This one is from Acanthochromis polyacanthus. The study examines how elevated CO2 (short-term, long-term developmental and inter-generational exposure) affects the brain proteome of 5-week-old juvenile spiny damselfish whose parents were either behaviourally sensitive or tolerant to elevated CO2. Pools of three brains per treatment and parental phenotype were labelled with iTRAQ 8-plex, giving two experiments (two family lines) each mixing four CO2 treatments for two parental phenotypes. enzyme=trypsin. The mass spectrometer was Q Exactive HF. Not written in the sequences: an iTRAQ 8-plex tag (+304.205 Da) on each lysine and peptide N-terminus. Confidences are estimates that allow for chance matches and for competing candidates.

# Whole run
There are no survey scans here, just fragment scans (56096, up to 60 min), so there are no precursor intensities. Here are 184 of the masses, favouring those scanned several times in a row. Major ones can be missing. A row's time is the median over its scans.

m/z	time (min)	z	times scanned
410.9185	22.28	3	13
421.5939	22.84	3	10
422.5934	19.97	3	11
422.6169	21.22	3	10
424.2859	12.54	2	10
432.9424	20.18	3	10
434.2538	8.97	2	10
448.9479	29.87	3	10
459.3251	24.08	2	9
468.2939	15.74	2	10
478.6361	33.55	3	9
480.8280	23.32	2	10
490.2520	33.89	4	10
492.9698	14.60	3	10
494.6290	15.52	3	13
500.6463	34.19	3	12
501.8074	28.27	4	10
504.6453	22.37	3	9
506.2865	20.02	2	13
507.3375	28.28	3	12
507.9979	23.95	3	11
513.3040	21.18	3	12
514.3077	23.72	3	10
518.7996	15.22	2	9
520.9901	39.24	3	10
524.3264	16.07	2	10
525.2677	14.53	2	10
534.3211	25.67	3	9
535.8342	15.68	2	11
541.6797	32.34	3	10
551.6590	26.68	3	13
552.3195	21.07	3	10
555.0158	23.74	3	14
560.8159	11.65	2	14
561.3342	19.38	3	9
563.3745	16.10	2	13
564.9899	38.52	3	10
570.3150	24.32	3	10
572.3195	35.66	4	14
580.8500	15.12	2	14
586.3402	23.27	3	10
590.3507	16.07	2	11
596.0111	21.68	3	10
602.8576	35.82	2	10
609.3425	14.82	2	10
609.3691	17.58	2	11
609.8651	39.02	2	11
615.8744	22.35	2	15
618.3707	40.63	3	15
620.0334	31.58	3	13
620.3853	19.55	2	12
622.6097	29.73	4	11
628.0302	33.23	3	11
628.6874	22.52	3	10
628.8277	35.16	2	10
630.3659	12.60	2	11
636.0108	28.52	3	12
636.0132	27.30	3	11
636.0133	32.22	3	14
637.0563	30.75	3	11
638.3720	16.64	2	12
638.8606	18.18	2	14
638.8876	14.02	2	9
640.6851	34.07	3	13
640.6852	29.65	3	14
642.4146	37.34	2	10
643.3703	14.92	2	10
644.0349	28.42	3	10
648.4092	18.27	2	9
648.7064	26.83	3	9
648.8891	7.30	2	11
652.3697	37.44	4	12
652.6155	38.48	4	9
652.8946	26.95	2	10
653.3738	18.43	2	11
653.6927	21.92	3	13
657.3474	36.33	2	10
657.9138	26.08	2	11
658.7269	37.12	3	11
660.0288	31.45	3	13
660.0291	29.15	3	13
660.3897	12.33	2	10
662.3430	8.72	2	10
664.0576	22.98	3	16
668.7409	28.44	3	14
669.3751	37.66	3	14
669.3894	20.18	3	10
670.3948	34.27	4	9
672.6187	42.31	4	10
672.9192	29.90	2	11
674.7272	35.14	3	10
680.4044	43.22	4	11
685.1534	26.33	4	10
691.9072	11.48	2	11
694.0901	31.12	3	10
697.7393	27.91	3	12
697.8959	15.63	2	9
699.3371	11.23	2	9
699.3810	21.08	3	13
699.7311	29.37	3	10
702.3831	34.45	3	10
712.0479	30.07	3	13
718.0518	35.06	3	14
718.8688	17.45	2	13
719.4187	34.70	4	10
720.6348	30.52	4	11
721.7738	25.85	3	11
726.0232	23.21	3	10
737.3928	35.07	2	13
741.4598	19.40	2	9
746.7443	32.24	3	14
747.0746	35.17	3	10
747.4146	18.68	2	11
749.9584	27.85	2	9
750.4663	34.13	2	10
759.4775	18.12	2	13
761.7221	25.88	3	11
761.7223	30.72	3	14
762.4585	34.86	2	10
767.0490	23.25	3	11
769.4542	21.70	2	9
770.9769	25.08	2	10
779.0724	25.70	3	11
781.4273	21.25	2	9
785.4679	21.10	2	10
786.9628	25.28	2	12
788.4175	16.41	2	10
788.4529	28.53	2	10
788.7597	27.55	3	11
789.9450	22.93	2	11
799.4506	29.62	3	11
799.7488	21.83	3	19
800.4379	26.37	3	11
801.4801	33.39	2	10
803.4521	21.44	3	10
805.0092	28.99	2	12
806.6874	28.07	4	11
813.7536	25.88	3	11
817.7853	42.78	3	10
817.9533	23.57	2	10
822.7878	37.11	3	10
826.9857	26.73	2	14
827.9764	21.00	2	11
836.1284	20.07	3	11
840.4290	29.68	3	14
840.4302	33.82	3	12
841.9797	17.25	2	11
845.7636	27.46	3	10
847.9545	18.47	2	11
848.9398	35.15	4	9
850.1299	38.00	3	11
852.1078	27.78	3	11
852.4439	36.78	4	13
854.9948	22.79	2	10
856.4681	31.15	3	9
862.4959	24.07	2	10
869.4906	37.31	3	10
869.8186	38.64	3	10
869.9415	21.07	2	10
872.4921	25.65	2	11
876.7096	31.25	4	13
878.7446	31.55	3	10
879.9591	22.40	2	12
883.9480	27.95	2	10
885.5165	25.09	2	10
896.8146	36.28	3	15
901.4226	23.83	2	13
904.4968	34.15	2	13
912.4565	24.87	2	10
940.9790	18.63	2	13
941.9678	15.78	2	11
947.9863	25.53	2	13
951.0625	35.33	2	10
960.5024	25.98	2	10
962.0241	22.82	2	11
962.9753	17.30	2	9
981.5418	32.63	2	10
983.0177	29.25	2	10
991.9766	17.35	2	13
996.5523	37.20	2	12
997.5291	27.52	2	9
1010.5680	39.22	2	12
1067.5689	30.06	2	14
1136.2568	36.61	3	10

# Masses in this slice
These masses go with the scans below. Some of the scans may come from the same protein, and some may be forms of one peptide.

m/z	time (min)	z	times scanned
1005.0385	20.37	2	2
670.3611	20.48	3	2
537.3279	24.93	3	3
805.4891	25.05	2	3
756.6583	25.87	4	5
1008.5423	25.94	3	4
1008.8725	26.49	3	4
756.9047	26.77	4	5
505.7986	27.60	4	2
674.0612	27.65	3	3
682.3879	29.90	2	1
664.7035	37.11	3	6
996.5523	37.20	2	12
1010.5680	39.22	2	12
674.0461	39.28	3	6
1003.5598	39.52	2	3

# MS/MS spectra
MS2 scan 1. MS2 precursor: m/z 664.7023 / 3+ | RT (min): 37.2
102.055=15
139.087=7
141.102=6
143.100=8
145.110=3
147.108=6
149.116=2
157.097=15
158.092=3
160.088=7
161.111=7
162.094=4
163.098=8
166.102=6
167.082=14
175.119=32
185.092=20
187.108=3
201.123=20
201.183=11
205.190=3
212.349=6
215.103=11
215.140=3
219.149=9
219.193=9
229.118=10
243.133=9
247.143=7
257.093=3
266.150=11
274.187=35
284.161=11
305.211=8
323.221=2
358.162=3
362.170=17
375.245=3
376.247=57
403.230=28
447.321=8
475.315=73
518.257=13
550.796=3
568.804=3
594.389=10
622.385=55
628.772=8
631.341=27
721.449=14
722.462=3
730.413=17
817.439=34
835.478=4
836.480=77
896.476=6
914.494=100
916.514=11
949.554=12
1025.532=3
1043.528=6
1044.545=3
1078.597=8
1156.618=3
Suggested sequence: AVFVDLEPSVIDEVR [very strong]
Interpreted peaks:
175.119 y1
274.187 y2
403.230 y3
518.257 y4
631.341 y5
730.413 y6
817.439 y7
914.494 y8
1043.528 y9
1156.618 y10
376.247 b1
475.315 b2
622.385 b3
721.449 b4
836.480 b5
949.554 b6
1078.597 b7
158.092 y1-NH3
896.476 y8-H2O
1025.532 y9-H2O
447.321 a2
594.389 a3
157.097 int PS-CO
167.082 int PS-H2O
185.092 int PS
187.108 int SV
201.123 int DL-CO
215.103 int VD
215.140 int LE-CO
219.149 int VF-CO
229.118 int DL
243.133 int LE
247.143 int VF
266.150 int PSV-H2O
284.161 int PSV
358.162 int DLE
362.170 int FVD
102.055 Imm-E
305.211 cleaved tag

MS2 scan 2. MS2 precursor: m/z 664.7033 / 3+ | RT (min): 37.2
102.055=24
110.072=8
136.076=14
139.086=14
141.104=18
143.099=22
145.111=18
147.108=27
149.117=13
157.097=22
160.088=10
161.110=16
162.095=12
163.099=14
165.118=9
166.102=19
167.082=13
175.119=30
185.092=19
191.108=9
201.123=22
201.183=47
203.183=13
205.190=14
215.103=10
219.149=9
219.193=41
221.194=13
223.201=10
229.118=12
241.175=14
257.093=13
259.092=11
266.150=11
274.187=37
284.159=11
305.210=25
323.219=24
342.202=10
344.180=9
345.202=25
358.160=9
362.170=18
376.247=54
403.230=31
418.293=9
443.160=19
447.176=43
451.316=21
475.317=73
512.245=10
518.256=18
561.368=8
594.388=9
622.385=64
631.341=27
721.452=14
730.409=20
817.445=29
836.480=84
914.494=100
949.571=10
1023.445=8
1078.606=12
The same precursor as scan 1 and at about the same time. The peaks in common include that scan's y1, y2, y3, y4, y5, y6, y7 and y8.
Suggested sequence: AVFVDLEPSVIDEVR [very strong]
Interpreted peaks:
175.119 y1
274.187 y2
403.230 y3
518.256 y4
631.341 y5
730.409 y6
817.445 y7
914.494 y8
376.247 b1
475.317 b2
622.385 b3
721.452 b4
836.480 b5
949.571 b6
1078.606 b7
594.388 a3
157.097 int PS-CO
167.082 int PS-H2O
185.092 int PS
201.123 int DL-CO
215.103 int VD
229.118 int DL
266.150 int PSV-H2O
284.159 int PSV
358.160 int DLE
362.170 int FVD
102.055 Imm-E
305.210 cleaved tag

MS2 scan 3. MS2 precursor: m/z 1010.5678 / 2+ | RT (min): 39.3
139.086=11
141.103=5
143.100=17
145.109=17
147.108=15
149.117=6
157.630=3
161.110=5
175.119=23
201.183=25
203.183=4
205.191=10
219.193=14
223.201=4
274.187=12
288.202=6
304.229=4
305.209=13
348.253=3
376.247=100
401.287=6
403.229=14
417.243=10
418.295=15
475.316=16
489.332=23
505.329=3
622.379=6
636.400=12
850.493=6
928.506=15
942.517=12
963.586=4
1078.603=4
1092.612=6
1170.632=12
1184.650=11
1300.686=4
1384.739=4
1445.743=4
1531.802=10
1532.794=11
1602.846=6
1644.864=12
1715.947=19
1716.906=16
Suggested sequence: AIFVDLEPTVIDEVR [very strong]
Interpreted peaks:
175.119 y1
274.187 y2
403.229 y3
928.506 y8
1170.632 y10
1384.739 y12
1531.802 y13
1644.864 y14
376.247 b1
489.332 b2
636.400 b3
850.493 b5
963.586 b6
1092.612 b7
348.253 a1
1532.794 y13 M+1

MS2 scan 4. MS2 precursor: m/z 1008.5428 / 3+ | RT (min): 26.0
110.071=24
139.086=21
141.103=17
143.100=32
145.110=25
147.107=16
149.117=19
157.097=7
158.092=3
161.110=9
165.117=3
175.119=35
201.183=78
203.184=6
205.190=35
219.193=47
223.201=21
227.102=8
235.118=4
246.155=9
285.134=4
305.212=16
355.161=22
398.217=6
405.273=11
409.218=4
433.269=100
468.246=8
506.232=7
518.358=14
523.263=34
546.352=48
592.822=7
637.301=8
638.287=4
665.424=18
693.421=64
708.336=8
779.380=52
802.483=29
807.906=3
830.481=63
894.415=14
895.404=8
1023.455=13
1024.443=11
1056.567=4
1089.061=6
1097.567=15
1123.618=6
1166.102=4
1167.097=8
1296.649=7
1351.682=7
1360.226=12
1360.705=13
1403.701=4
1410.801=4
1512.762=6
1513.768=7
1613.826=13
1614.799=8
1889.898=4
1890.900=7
Suggested sequence: QLFHPEQLITGKEDAANNYAR [very strong]
Interpreted peaks:
175.119 y1
246.155 y2
409.218 y3
523.263 y4
637.301 y5
708.336 y6
779.380 y7
894.415 y8
1023.455 y9
1512.762 y11
1613.826 y12
1097.567 y17²⁺
1166.102 y18²⁺
433.269 b1
546.352 b2
693.421 b3
830.481 b4
1056.567 b6
592.822 b7²⁺
1410.801 b9
158.092 y1-NH3
506.232 y4-NH3
1089.061 y17-NH3²⁺
405.273 a1
518.358 a2
665.424 a3
802.483 a4
227.102 int PE
235.118 int HP
285.134 int FH
355.161 int PEQ
398.217 int LFH
468.246 int PEQL
110.071 Imm-H
305.212 cleaved tag
1513.768 y11 M+1

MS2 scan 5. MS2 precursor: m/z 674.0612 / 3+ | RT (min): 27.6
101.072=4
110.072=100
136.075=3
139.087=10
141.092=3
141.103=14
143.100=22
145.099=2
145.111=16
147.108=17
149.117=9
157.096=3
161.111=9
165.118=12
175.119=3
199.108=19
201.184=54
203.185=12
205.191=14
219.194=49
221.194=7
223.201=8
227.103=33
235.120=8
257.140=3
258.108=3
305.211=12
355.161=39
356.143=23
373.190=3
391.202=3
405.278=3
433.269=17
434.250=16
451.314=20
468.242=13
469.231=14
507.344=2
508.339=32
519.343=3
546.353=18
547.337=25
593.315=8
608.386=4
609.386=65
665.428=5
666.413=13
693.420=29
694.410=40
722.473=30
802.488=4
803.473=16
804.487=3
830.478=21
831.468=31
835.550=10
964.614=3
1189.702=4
Suggested sequence: Q(+0.98)LFHPEQLITGK [weak]; QLFHPEQ(+0.98)LITGK [very weak]; QLFHPEQLITGK at M+1 [very weak]
Interpreted peaks (best match):
451.314 y1
508.339 y2
609.386 y3
722.473 y4
835.550 y5
1189.702 y8
434.250 b1
547.337 b2
694.410 b3
831.468 b4
593.315 b7²⁺
519.343 a2
666.413 a3
803.473 a4
199.108 int PE-CO
227.103 int PE
235.120 int HP
258.108 int EQ
355.161 int PEQ
468.242 int PEQL
101.072 Imm-Q
110.072 Imm-H
305.211 cleaved tag

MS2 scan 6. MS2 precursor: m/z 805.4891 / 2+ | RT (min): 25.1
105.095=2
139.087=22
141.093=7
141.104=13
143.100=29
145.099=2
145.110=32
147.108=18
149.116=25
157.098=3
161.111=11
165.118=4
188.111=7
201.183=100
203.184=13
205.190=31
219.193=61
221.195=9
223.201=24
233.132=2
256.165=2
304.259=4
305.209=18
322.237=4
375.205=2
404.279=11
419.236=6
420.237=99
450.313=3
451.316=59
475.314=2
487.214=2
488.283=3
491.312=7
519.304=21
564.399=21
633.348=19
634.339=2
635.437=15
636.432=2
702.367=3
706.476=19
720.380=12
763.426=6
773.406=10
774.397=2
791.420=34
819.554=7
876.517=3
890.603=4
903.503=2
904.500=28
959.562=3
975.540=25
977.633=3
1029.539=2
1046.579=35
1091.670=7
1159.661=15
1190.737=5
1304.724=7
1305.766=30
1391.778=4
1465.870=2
Suggested sequence: DVNSAIAAIK [very strong]
Interpreted peaks:
451.316 y1
564.399 y2
635.437 y3
706.476 y4
819.554 y5
890.603 y6
977.633 y7
1091.670 y8
1190.737 y9
420.237 b1
519.304 b2
633.348 b3
720.380 b4
791.420 b5
904.500 b6
975.540 b7
1046.579 b8
1159.661 b9
702.367 b4-H2O
773.406 b5-H2O
774.397 b5-NH3
1029.539 b8-NH3
491.312 a2
763.426 a5
256.165 int AIA
305.209 cleaved tag

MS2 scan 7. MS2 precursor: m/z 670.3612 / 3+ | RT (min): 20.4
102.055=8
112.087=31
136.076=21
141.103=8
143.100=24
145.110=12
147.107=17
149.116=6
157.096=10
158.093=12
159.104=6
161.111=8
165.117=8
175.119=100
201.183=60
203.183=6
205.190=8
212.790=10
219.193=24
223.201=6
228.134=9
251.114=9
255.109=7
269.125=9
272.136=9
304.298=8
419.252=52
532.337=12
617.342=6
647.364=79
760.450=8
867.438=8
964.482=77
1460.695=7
Suggested sequence: NLDIERPSYTNLNR [very strong]
Interpreted peaks:
175.119 y1
617.342 y5
867.438 y7
964.482 y8
419.252 b1
532.337 b2
647.364 b3
760.450 b4
158.093 y1-NH3
272.136 y2-NH3
1460.695 y12-NH3
228.134 int NL
102.055 Imm-E
112.087 Imm-R-NH3
136.076 Imm-Y

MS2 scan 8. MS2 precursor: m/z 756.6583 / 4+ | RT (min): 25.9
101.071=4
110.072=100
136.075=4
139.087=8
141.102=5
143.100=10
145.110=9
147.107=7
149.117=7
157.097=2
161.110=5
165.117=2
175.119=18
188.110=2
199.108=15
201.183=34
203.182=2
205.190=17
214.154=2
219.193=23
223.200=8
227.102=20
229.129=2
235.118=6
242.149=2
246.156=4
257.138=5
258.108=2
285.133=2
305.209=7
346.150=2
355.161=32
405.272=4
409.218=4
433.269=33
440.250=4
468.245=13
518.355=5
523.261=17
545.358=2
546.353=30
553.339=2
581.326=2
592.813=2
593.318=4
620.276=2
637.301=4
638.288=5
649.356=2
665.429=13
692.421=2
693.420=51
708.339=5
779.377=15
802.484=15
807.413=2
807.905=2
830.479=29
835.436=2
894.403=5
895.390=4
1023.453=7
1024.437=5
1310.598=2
Same neutral mass as scan 4, in a different charge state and at about the same time. The peaks in common include scan 4's y2, y3, y4, y5, y6, y7, y8 and y9.
Suggested sequence: QLFHPEQLITGKEDAANNYAR [very strong]
Interpreted peaks:
175.119 y1
246.156 y2
409.218 y3
523.261 y4
637.301 y5
708.339 y6
779.377 y7
894.403 y8
1023.453 y9
807.413 y12²⁺
433.269 b1
546.353 b2
693.420 b3
830.479 b4
592.813 b7²⁺
649.356 b8²⁺
229.129 y2-NH3
620.276 y5-NH3
405.272 a1
518.355 a2
665.429 a3
802.484 a4
199.108 int PE-CO
214.154 int QL-CO
227.102 int PE
235.118 int HP
242.149 int QL
257.138 int FH-CO
258.108 int EQ
285.133 int FH
355.161 int PEQ
468.245 int PEQL
581.326 int PEQLI
101.071 Imm-Q
110.072 Imm-H
136.075 Imm-Y
305.209 cleaved tag

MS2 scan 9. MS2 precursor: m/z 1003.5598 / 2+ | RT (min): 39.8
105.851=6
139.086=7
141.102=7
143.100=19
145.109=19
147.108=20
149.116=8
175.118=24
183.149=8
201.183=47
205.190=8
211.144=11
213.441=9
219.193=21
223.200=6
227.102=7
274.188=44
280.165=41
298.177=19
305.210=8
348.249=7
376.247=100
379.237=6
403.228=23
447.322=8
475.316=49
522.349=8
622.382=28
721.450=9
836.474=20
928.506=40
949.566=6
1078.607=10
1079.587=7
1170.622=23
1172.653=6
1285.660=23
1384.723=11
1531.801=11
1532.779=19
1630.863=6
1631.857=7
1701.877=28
Suggested sequence: AVFVDLEPTVIDEVR [very strong]
Interpreted peaks:
175.118 y1
274.188 y2
403.228 y3
928.506 y8
1170.622 y10
1285.660 y11
1384.723 y12
1531.801 y13
1630.863 y14
376.247 b1
475.316 b2
622.382 b3
721.450 b4
836.474 b5
949.566 b6
1078.607 b7
348.249 a1
447.322 a2
227.102 int EP
280.165 int PTV-H2O
298.177 int PTV
305.210 cleaved tag
1631.857 y14 M+1

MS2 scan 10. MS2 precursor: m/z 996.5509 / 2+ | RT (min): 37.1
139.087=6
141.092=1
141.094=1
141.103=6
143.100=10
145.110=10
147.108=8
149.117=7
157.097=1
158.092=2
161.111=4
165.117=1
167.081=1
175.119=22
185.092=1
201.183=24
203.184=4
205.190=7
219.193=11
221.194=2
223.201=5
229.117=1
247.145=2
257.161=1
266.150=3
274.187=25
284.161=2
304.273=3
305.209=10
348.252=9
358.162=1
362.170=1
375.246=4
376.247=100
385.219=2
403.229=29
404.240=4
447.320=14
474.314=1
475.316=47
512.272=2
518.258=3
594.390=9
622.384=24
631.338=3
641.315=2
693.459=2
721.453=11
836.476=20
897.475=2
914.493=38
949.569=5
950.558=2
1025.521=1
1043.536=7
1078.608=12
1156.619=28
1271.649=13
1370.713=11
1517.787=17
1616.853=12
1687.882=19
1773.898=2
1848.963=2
The same neutral mass as scan 2, in a different charge state and at about the same time. The peaks in common include that scan's b6, b7, y1, y2, y3, y4, y5 and y8.
Suggested sequence: AVFVDLEPSVIDEVR [very strong]
Interpreted peaks:
175.119 y1
274.187 y2
403.229 y3
518.258 y4
631.338 y5
914.493 y8
1043.536 y9
1156.619 y10
1271.649 y11
1370.713 y12
1517.787 y13
1616.853 y14
376.247 b1
475.316 b2
622.384 b3
721.453 b4
836.476 b5
949.569 b6
1078.608 b7
158.092 y1-NH3
257.161 y2-NH3
385.219 y3-H2O
897.475 y8-NH3
1025.521 y9-H2O
348.252 a1
447.320 a2
594.390 a3
693.459 a4
157.097 int PS-CO
167.081 int PS-H2O
185.092 int PS
229.117 int DL
247.145 int VF
266.150 int PSV-H2O
284.161 int PSV
358.162 int DLE
362.170 int FVD
512.272 int PSVID
641.315 int PSVIDE
305.209 cleaved tag

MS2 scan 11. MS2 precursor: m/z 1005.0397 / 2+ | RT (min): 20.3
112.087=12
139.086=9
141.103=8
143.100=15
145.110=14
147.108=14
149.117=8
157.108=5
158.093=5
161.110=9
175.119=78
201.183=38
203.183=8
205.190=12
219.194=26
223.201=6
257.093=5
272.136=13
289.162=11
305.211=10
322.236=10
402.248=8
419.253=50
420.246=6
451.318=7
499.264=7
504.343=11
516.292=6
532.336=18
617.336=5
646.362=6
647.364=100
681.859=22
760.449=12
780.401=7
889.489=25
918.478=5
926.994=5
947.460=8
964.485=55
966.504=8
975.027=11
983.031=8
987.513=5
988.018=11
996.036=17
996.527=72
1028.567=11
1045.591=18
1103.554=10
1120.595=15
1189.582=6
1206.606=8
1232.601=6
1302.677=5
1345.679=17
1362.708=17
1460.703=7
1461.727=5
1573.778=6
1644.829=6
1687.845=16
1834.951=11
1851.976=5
Same neutral mass as scan 7, at another charge and at about the same time. The peaks in common include that scan's b1, b2, b3, b4, y1, y5 and y8.
Suggested sequence: NLDIERPSYTNLNR [very strong]
Interpreted peaks:
175.119 y1
289.162 y2
402.248 y3
516.292 y4
617.336 y5
780.401 y6
964.485 y8
1120.595 y9
1362.708 y11
681.859 y11²⁺
419.253 b1
532.336 b2
647.364 b3
760.449 b4
889.489 b5
1045.591 b6
1834.951 b13
157.108 y1-H2O
158.093 y1-NH3
272.136 y2-NH3
499.264 y4-NH3
947.460 y8-NH3
1103.554 y9-NH3
1232.601 y10-NH3
1345.679 y11-NH3
1460.703 y12-NH3
1573.778 y13-NH3
1028.567 b6-NH3
504.343 a2
996.036 precursor-H2O²⁺
996.527 precursor-NH3²⁺
112.087 Imm-R-NH3
305.211 cleaved tag

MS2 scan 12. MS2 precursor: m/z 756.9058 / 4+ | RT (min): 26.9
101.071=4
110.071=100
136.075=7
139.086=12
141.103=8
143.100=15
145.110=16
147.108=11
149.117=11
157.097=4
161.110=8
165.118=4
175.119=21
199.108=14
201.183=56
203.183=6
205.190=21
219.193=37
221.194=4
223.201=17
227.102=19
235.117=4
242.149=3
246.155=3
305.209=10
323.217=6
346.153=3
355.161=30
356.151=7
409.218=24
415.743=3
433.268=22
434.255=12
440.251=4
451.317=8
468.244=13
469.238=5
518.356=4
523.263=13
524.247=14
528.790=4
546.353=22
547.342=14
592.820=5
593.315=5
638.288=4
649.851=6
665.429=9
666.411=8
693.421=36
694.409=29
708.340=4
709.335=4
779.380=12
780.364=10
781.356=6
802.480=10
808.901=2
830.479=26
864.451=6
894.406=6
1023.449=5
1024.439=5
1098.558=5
Suggested sequence: QLFHPEQ(+0.98)LITGKEDAANNYAR [very weak]; QLFHPEQLITGKEDAAN(+0.98)NYAR [very weak]; QLFHPEQLITGKEDAANN(+0.98)YAR [very weak]; QLFHPEQLITGKEDAANNYAR at M+1 [very weak]
Interpreted peaks (best match):
175.119 y1
246.155 y2
409.218 y3
523.263 y4
708.340 y6
779.380 y7
894.406 y8
1023.449 y9
433.268 b1
546.353 b2
693.421 b3
830.479 b4
415.743 b4²⁺
528.790 b6²⁺
593.315 b7²⁺
649.851 b8²⁺
518.356 a2
665.429 a3
802.480 a4
101.071 Imm-Q
110.071 Imm-H
136.075 Imm-Y
305.209 cleaved tag

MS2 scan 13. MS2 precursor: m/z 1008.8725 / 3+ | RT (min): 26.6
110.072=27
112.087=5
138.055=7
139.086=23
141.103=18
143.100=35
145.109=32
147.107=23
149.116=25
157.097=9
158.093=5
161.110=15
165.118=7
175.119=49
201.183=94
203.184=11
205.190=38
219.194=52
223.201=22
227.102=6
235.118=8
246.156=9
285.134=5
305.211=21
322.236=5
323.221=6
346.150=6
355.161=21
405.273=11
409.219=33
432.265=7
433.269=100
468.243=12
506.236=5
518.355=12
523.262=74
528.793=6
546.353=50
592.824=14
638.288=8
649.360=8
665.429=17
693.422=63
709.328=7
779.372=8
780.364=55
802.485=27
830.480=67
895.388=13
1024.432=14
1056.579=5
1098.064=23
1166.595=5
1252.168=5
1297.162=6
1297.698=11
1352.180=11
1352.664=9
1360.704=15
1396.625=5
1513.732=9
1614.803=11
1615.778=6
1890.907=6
Against scan 4, the neutral mass is about 0.99 Da heavier. Shared peaks include that scan's b3, b4, b6, b7²⁺, y1, y2, y3 and y4. Shifted by that mass: scan 4's y5 to 638.288, y6 to 709.328, y7 to 780.364, y8 to 895.388, y9 to 1024.432.
Suggested sequence: QLFHPEQLITGKEDAAN(+0.98)NYAR [very strong]
Interpreted peaks:
175.119 y1
246.156 y2
409.219 y3
523.262 y4
638.288 y5
709.328 y6
780.364 y7
895.388 y8
1024.432 y9
1614.803 y12
1098.064 y17²⁺
1166.595 y18²⁺
433.269 b1
546.353 b2
693.422 b3
830.480 b4
1056.579 b6
528.793 b6²⁺
592.824 b7²⁺
649.360 b8²⁺
158.093 y1-NH3
506.236 y4-NH3
405.273 a1
518.355 a2
665.429 a3
802.485 a4
227.102 int PE
235.118 int HP
285.134 int FH
355.161 int PEQ
468.243 int PEQL
110.072 Imm-H
112.087 Imm-R-NH3
305.211 cleaved tag

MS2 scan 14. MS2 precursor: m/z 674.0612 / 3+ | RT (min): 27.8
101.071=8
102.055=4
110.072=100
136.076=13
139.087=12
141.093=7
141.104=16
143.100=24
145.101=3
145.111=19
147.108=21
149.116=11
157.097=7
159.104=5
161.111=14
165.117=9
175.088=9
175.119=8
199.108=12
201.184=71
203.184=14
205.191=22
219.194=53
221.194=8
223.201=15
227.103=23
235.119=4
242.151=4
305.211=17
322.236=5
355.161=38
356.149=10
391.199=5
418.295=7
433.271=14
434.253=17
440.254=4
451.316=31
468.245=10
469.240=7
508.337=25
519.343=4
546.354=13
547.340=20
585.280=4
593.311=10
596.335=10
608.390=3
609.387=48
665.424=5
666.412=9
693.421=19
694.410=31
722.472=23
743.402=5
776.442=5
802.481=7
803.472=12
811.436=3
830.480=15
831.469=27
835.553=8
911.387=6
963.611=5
Suggested sequence: Q(+0.98)LFHPEQLITGK [weak]; QLFHPEQ(+0.98)LITGK [very weak]; QLFHPEQLITGK at M+1 [very weak]
Interpreted peaks (best match):
451.316 y1
508.337 y2
609.387 y3
722.472 y4
835.553 y5
963.611 y6
434.253 b1
547.340 b2
694.410 b3
831.469 b4
593.311 b7²⁺
519.343 a2
666.412 a3
803.472 a4
355.161 int PEQ
468.245 int PEQL
101.071 Imm-Q
102.055 Imm-E
110.072 Imm-H
305.211 cleaved tag

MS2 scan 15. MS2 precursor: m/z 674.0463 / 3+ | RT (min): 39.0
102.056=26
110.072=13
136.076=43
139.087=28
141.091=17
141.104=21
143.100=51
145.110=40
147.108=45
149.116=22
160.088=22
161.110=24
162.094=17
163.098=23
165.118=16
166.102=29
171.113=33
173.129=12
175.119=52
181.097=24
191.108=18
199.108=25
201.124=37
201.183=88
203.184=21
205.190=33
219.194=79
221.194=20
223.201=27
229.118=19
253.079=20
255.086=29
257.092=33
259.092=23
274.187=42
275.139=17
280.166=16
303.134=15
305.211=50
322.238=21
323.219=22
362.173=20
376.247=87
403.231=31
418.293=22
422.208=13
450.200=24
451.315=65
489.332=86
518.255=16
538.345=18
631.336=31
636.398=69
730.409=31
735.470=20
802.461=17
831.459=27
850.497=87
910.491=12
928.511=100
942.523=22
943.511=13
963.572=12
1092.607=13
Same neutral mass as scan 3, at another charge and at about the same time. Shared peaks include scan 3's b3, b5, b6, b7, y1, y2, y3 and y8.
Suggested sequence: AIFVDLEPTVIDEVR [very strong]
Interpreted peaks:
175.119 y1
274.187 y2
403.231 y3
518.255 y4
631.336 y5
730.409 y6
831.459 y7
928.511 y8
376.247 b1
489.332 b2
636.398 b3
735.470 b4
850.497 b5
963.572 b6
1092.607 b7
910.491 y8-H2O
362.173 int FVD
102.056 Imm-E
305.211 cleaved tag

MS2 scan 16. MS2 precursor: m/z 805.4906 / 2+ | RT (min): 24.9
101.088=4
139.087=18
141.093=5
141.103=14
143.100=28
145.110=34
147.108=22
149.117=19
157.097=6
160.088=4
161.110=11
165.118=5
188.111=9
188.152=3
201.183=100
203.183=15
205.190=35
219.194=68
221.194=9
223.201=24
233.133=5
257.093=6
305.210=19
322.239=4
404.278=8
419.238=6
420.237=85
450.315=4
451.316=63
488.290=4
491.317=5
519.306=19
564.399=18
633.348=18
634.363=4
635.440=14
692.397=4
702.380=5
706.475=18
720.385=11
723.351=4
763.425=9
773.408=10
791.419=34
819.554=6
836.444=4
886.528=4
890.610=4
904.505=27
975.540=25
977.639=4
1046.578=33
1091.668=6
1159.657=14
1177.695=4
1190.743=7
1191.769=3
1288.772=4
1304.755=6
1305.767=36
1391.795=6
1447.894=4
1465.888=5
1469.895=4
Same precursor as scan 6 and at about the same time. Recurring here: scan 6's y2, y3, y4, y5, y6, y7, y8 and y9.
Suggested sequence: DVNSAIAAIK [very strong]
Interpreted peaks:
451.316 y1
564.399 y2
635.440 y3
706.475 y4
819.554 y5
890.610 y6
977.639 y7
1091.668 y8
1190.743 y9
420.237 b1
519.306 b2
633.348 b3
720.385 b4
791.419 b5
904.505 b6
975.540 b7
1046.578 b8
1159.657 b9
702.380 b4-H2O
773.408 b5-H2O
491.317 a2
763.425 a5
305.210 cleaved tag

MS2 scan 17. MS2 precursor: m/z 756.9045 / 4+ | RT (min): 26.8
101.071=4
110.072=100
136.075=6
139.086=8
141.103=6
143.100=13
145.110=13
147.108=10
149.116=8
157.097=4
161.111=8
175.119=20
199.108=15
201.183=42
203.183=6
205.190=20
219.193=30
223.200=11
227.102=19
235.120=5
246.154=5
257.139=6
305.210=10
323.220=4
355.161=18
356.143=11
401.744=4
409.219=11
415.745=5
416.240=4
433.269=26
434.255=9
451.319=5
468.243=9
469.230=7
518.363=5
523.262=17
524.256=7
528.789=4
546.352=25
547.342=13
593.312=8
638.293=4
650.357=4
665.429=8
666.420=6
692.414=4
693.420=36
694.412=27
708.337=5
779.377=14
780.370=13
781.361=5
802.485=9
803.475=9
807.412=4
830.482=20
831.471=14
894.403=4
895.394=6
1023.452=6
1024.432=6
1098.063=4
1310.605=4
The same neutral mass as scan 13, in a different charge state and at about the same time. A modification may sit on another residue here, which would move the fragments between the two sites. Recurring here: that scan's b3, b4, b6²⁺, y1, y2, y3, y4 and y17²⁺.
Suggested sequence: QLFHPEQ(+0.98)LITGKEDAANNYAR [strong]
Interpreted peaks:
175.119 y1
246.154 y2
409.219 y3
523.262 y4
708.337 y6
779.377 y7
894.403 y8
1023.452 y9
807.412 y12²⁺
1098.063 y17²⁺
433.269 b1
546.352 b2
693.420 b3
830.482 b4
415.745 b4²⁺
528.789 b6²⁺
593.312 b7²⁺
518.363 a2
665.429 a3
802.485 a4
199.108 int PE-CO
227.102 int PE
235.120 int HP
356.143 int PEQ(+0.98)
469.230 int PEQ(+0.98)L
101.071 Imm-Q
110.072 Imm-H
136.075 Imm-Y
305.210 cleaved tag

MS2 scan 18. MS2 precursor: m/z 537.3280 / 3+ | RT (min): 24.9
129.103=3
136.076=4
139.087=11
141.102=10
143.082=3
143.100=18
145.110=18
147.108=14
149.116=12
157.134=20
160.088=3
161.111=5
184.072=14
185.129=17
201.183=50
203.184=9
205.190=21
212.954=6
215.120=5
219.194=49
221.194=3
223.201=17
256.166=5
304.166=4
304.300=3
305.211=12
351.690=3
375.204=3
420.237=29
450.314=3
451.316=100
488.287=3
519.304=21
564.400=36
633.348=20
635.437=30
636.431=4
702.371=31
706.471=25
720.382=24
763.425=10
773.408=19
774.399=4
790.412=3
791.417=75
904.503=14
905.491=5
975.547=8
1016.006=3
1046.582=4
The same neutral mass as scan 6, at another charge and at about the same time. Recurring here: scan 6's b5, b6, b7, b8, y1, y2, y3 and y4.
Suggested sequence: DVNSAIAAIK [very strong]
Interpreted peaks:
451.316 y1
564.400 y2
635.437 y3
706.471 y4
420.237 b1
519.304 b2
633.348 b3
720.382 b4
791.417 b5
904.503 b6
975.547 b7
1046.582 b8
702.371 b4-H2O
773.408 b5-H2O
774.399 b5-NH3
763.425 a5
143.082 int AA
157.134 int AI-CO
185.129 int AI
256.166 int AIA
305.211 cleaved tag

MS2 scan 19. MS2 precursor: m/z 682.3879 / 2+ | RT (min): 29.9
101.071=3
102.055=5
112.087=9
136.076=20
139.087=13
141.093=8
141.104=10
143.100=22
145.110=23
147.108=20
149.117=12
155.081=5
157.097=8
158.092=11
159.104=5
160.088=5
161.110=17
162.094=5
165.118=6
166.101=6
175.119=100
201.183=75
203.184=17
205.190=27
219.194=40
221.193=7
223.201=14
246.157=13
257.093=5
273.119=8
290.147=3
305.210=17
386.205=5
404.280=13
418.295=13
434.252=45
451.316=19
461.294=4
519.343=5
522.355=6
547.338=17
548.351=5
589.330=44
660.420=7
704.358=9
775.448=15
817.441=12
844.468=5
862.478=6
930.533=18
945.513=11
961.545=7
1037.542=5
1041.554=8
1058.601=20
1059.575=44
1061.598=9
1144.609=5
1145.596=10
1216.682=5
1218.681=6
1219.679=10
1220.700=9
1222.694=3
Suggested sequence: EIIDSVLDR [very strong]
Interpreted peaks:
175.119 y1
290.147 y2
589.330 y5
704.358 y6
817.441 y7
930.533 y8
434.252 b1
547.338 b2
660.420 b3
775.448 b4
862.478 b5
961.545 b6
158.092 y1-NH3
273.119 y2-NH3
386.205 y3-NH3
844.468 b5-H2O
519.343 a2
102.055 Imm-E
112.087 Imm-R-NH3
305.210 cleaved tag

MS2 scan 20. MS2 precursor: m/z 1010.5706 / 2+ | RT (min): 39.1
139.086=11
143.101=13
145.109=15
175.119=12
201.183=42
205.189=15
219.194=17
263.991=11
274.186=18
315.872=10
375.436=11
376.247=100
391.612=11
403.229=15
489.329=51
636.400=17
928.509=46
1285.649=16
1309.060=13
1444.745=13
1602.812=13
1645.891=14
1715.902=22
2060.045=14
The same precursor as scan 3 and at about the same time. Shared peaks include scan 3's b1, b2, b3, y1, y2, y3 and y8.
Suggested sequence: AIFVDLEPTVIDEVR [very strong]
Interpreted peaks:
175.119 y1
274.186 y2
403.229 y3
928.509 y8
1285.649 y11
376.247 b1
489.329 b2
636.400 b3

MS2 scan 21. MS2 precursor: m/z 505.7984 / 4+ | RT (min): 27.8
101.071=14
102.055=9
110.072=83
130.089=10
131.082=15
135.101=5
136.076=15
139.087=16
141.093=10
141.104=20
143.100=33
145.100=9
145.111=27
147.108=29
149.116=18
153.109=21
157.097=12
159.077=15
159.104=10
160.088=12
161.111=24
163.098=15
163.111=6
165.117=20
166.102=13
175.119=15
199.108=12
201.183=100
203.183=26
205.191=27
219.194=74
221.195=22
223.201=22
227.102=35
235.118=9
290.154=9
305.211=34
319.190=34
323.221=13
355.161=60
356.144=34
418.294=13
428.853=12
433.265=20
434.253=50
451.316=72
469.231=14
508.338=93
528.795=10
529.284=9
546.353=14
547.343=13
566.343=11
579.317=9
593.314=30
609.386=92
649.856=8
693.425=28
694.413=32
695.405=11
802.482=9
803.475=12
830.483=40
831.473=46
Suggested sequence: Q(+0.98)LFHPEQLITGK [moderate]; QLFHPEQ(+0.98)LITGK [very weak]
Localization is not certain.
Interpreted peaks (best match):
451.316 y1
508.338 y2
609.386 y3
434.253 b1
547.343 b2
694.413 b3
831.473 b4
529.284 b6²⁺
593.314 b7²⁺
649.856 b8²⁺
803.475 a4
355.161 int PEQ
101.071 Imm-Q
102.055 Imm-E
110.072 Imm-H
305.211 cleaved tag

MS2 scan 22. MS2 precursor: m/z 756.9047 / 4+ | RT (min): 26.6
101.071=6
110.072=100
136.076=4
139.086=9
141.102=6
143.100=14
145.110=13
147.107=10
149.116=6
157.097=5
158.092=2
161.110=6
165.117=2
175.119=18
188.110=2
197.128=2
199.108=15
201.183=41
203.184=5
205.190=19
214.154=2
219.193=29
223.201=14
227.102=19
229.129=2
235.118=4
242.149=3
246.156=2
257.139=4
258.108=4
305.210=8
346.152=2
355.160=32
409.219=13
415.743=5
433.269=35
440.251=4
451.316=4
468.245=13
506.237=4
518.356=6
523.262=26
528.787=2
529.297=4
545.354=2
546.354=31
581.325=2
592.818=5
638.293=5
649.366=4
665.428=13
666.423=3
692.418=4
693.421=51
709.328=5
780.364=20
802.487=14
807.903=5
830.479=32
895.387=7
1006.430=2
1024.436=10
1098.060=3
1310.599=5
Same precursor as scan 17 and at about the same time. A modification may sit on another residue here, which would move the fragments between the two sites. Recurring here: that scan's b4, b4²⁺, b6²⁺, y1, y2, y3, y4 and y17²⁺.
Suggested sequence: QLFHPEQLITGKEDAAN(+0.98)NYAR [strong]
Interpreted peaks:
175.119 y1
246.156 y2
409.219 y3
523.262 y4
638.293 y5
709.328 y6
355.160 y6²⁺
780.364 y7
895.387 y8
1024.436 y9
807.903 y12²⁺
1098.060 y17²⁺
433.269 b1
546.354 b2
693.421 b3
830.479 b4
415.743 b4²⁺
528.787 b6²⁺
592.818 b7²⁺
649.366 b8²⁺
158.092 y1-NH3
229.129 y2-NH3
506.237 y4-NH3
1006.430 y9-H2O
518.356 a2
665.428 a3
802.487 a4
199.108 int PE-CO
214.154 int QL-CO
227.102 int PE
235.118 int HP
242.149 int QL
258.108 int EQ
468.245 int PEQL
581.325 int PEQLI
101.071 Imm-Q
110.072 Imm-H
136.076 Imm-Y
305.210 cleaved tag

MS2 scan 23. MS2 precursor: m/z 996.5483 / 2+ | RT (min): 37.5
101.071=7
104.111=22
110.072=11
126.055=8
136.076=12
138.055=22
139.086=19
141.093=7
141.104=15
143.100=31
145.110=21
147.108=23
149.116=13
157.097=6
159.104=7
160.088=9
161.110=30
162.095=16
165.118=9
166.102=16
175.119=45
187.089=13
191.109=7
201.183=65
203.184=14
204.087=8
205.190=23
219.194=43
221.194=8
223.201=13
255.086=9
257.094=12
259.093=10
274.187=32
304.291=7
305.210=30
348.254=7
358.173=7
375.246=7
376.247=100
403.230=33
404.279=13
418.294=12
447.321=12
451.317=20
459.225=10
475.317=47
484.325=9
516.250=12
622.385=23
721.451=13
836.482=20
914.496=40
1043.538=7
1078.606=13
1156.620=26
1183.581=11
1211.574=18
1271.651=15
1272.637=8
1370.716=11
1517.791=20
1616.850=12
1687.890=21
Same neutral mass as scan 1, in a different charge state and at about the same time. The peaks in common include scan 1's b5, b7, y1, y2, y3, y8, y9 and y10.
Suggested sequence: AVFVDLEPSVIDEVR [very strong]
Interpreted peaks:
175.119 y1
274.187 y2
403.230 y3
914.496 y8
1043.538 y9
1156.620 y10
1271.651 y11
1370.716 y12
1517.791 y13
1616.850 y14
376.247 b1
475.317 b2
622.385 b3
721.451 b4
836.482 b5
1078.606 b7
348.254 a1
447.321 a2
305.210 cleaved tag

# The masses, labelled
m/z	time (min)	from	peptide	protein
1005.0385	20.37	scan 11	NLDIERPSYTNLNR	a variant or close relative of Tubulin alpha chain (A0A3Q1I1N3)
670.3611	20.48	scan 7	NLDIERPSYTNLNR	a variant or close relative of Tubulin alpha chain (A0A3Q1I1N3)
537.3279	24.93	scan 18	DVNSAIAAIK	a variant or close relative of Tubulin alpha chain (A0A3Q1I1N3)
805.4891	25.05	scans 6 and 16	DVNSAIAAIK	a variant or close relative of Tubulin alpha chain (A0A3Q1I1N3)
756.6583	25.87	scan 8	QLFHPEQLITGKEDAANNYAR	Tubulin alpha chain (A0A3Q1I1N3)
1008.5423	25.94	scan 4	QLFHPEQLITGKEDAANNYAR	Tubulin alpha chain (A0A3Q1I1N3)
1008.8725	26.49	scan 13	QLFHPEQLITGKEDAAN(+0.98)NYAR	Tubulin alpha chain (A0A3Q1I1N3)
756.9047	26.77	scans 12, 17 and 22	QLFHPEQLITGKEDAAN(+0.98)NYAR	Tubulin alpha chain (A0A3Q1I1N3)
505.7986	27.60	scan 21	Q(+0.98)LFHPEQLITGK (site uncertain)	Tubulin alpha chain (A0A3Q1I1N3)
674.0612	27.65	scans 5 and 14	Q(+0.98)LFHPEQLITGK (modification uncertain)	Tubulin alpha chain (A0A3Q1I1N3)
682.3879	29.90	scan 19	EIIDSVLDR	a variant or close relative of Tubulin alpha chain (A0A3Q1I1N3)
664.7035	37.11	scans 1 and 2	AVFVDLEPSVIDEVR	a variant or close relative of Tubulin alpha chain (A0A3Q1I1N3)
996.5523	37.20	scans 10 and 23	AVFVDLEPSVIDEVR	a variant or close relative of Tubulin alpha chain (A0A3Q1I1N3)
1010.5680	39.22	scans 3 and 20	AIFVDLEPTVIDEVR	a variant or close relative of Tubulin alpha chain (A0A3Q1I1N3)
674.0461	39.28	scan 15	AIFVDLEPTVIDEVR	a variant or close relative of Tubulin alpha chain (A0A3Q1I1N3)
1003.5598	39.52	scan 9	AVFVDLEPTVIDEVR	Tubulin alpha chain (A0A3Q1I1N3)

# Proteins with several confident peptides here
- Scans 1, 2, 3, 4, 6, 7, 8, 9, 10, 11, 12, 13, 14, 15, 16, 17, 18, 19, 20, 21, 22 and 23: 8 peptides of Tubulin alpha chain (A0A3Q1I1N3) or of its close relatives. Scan 5 may belong here too.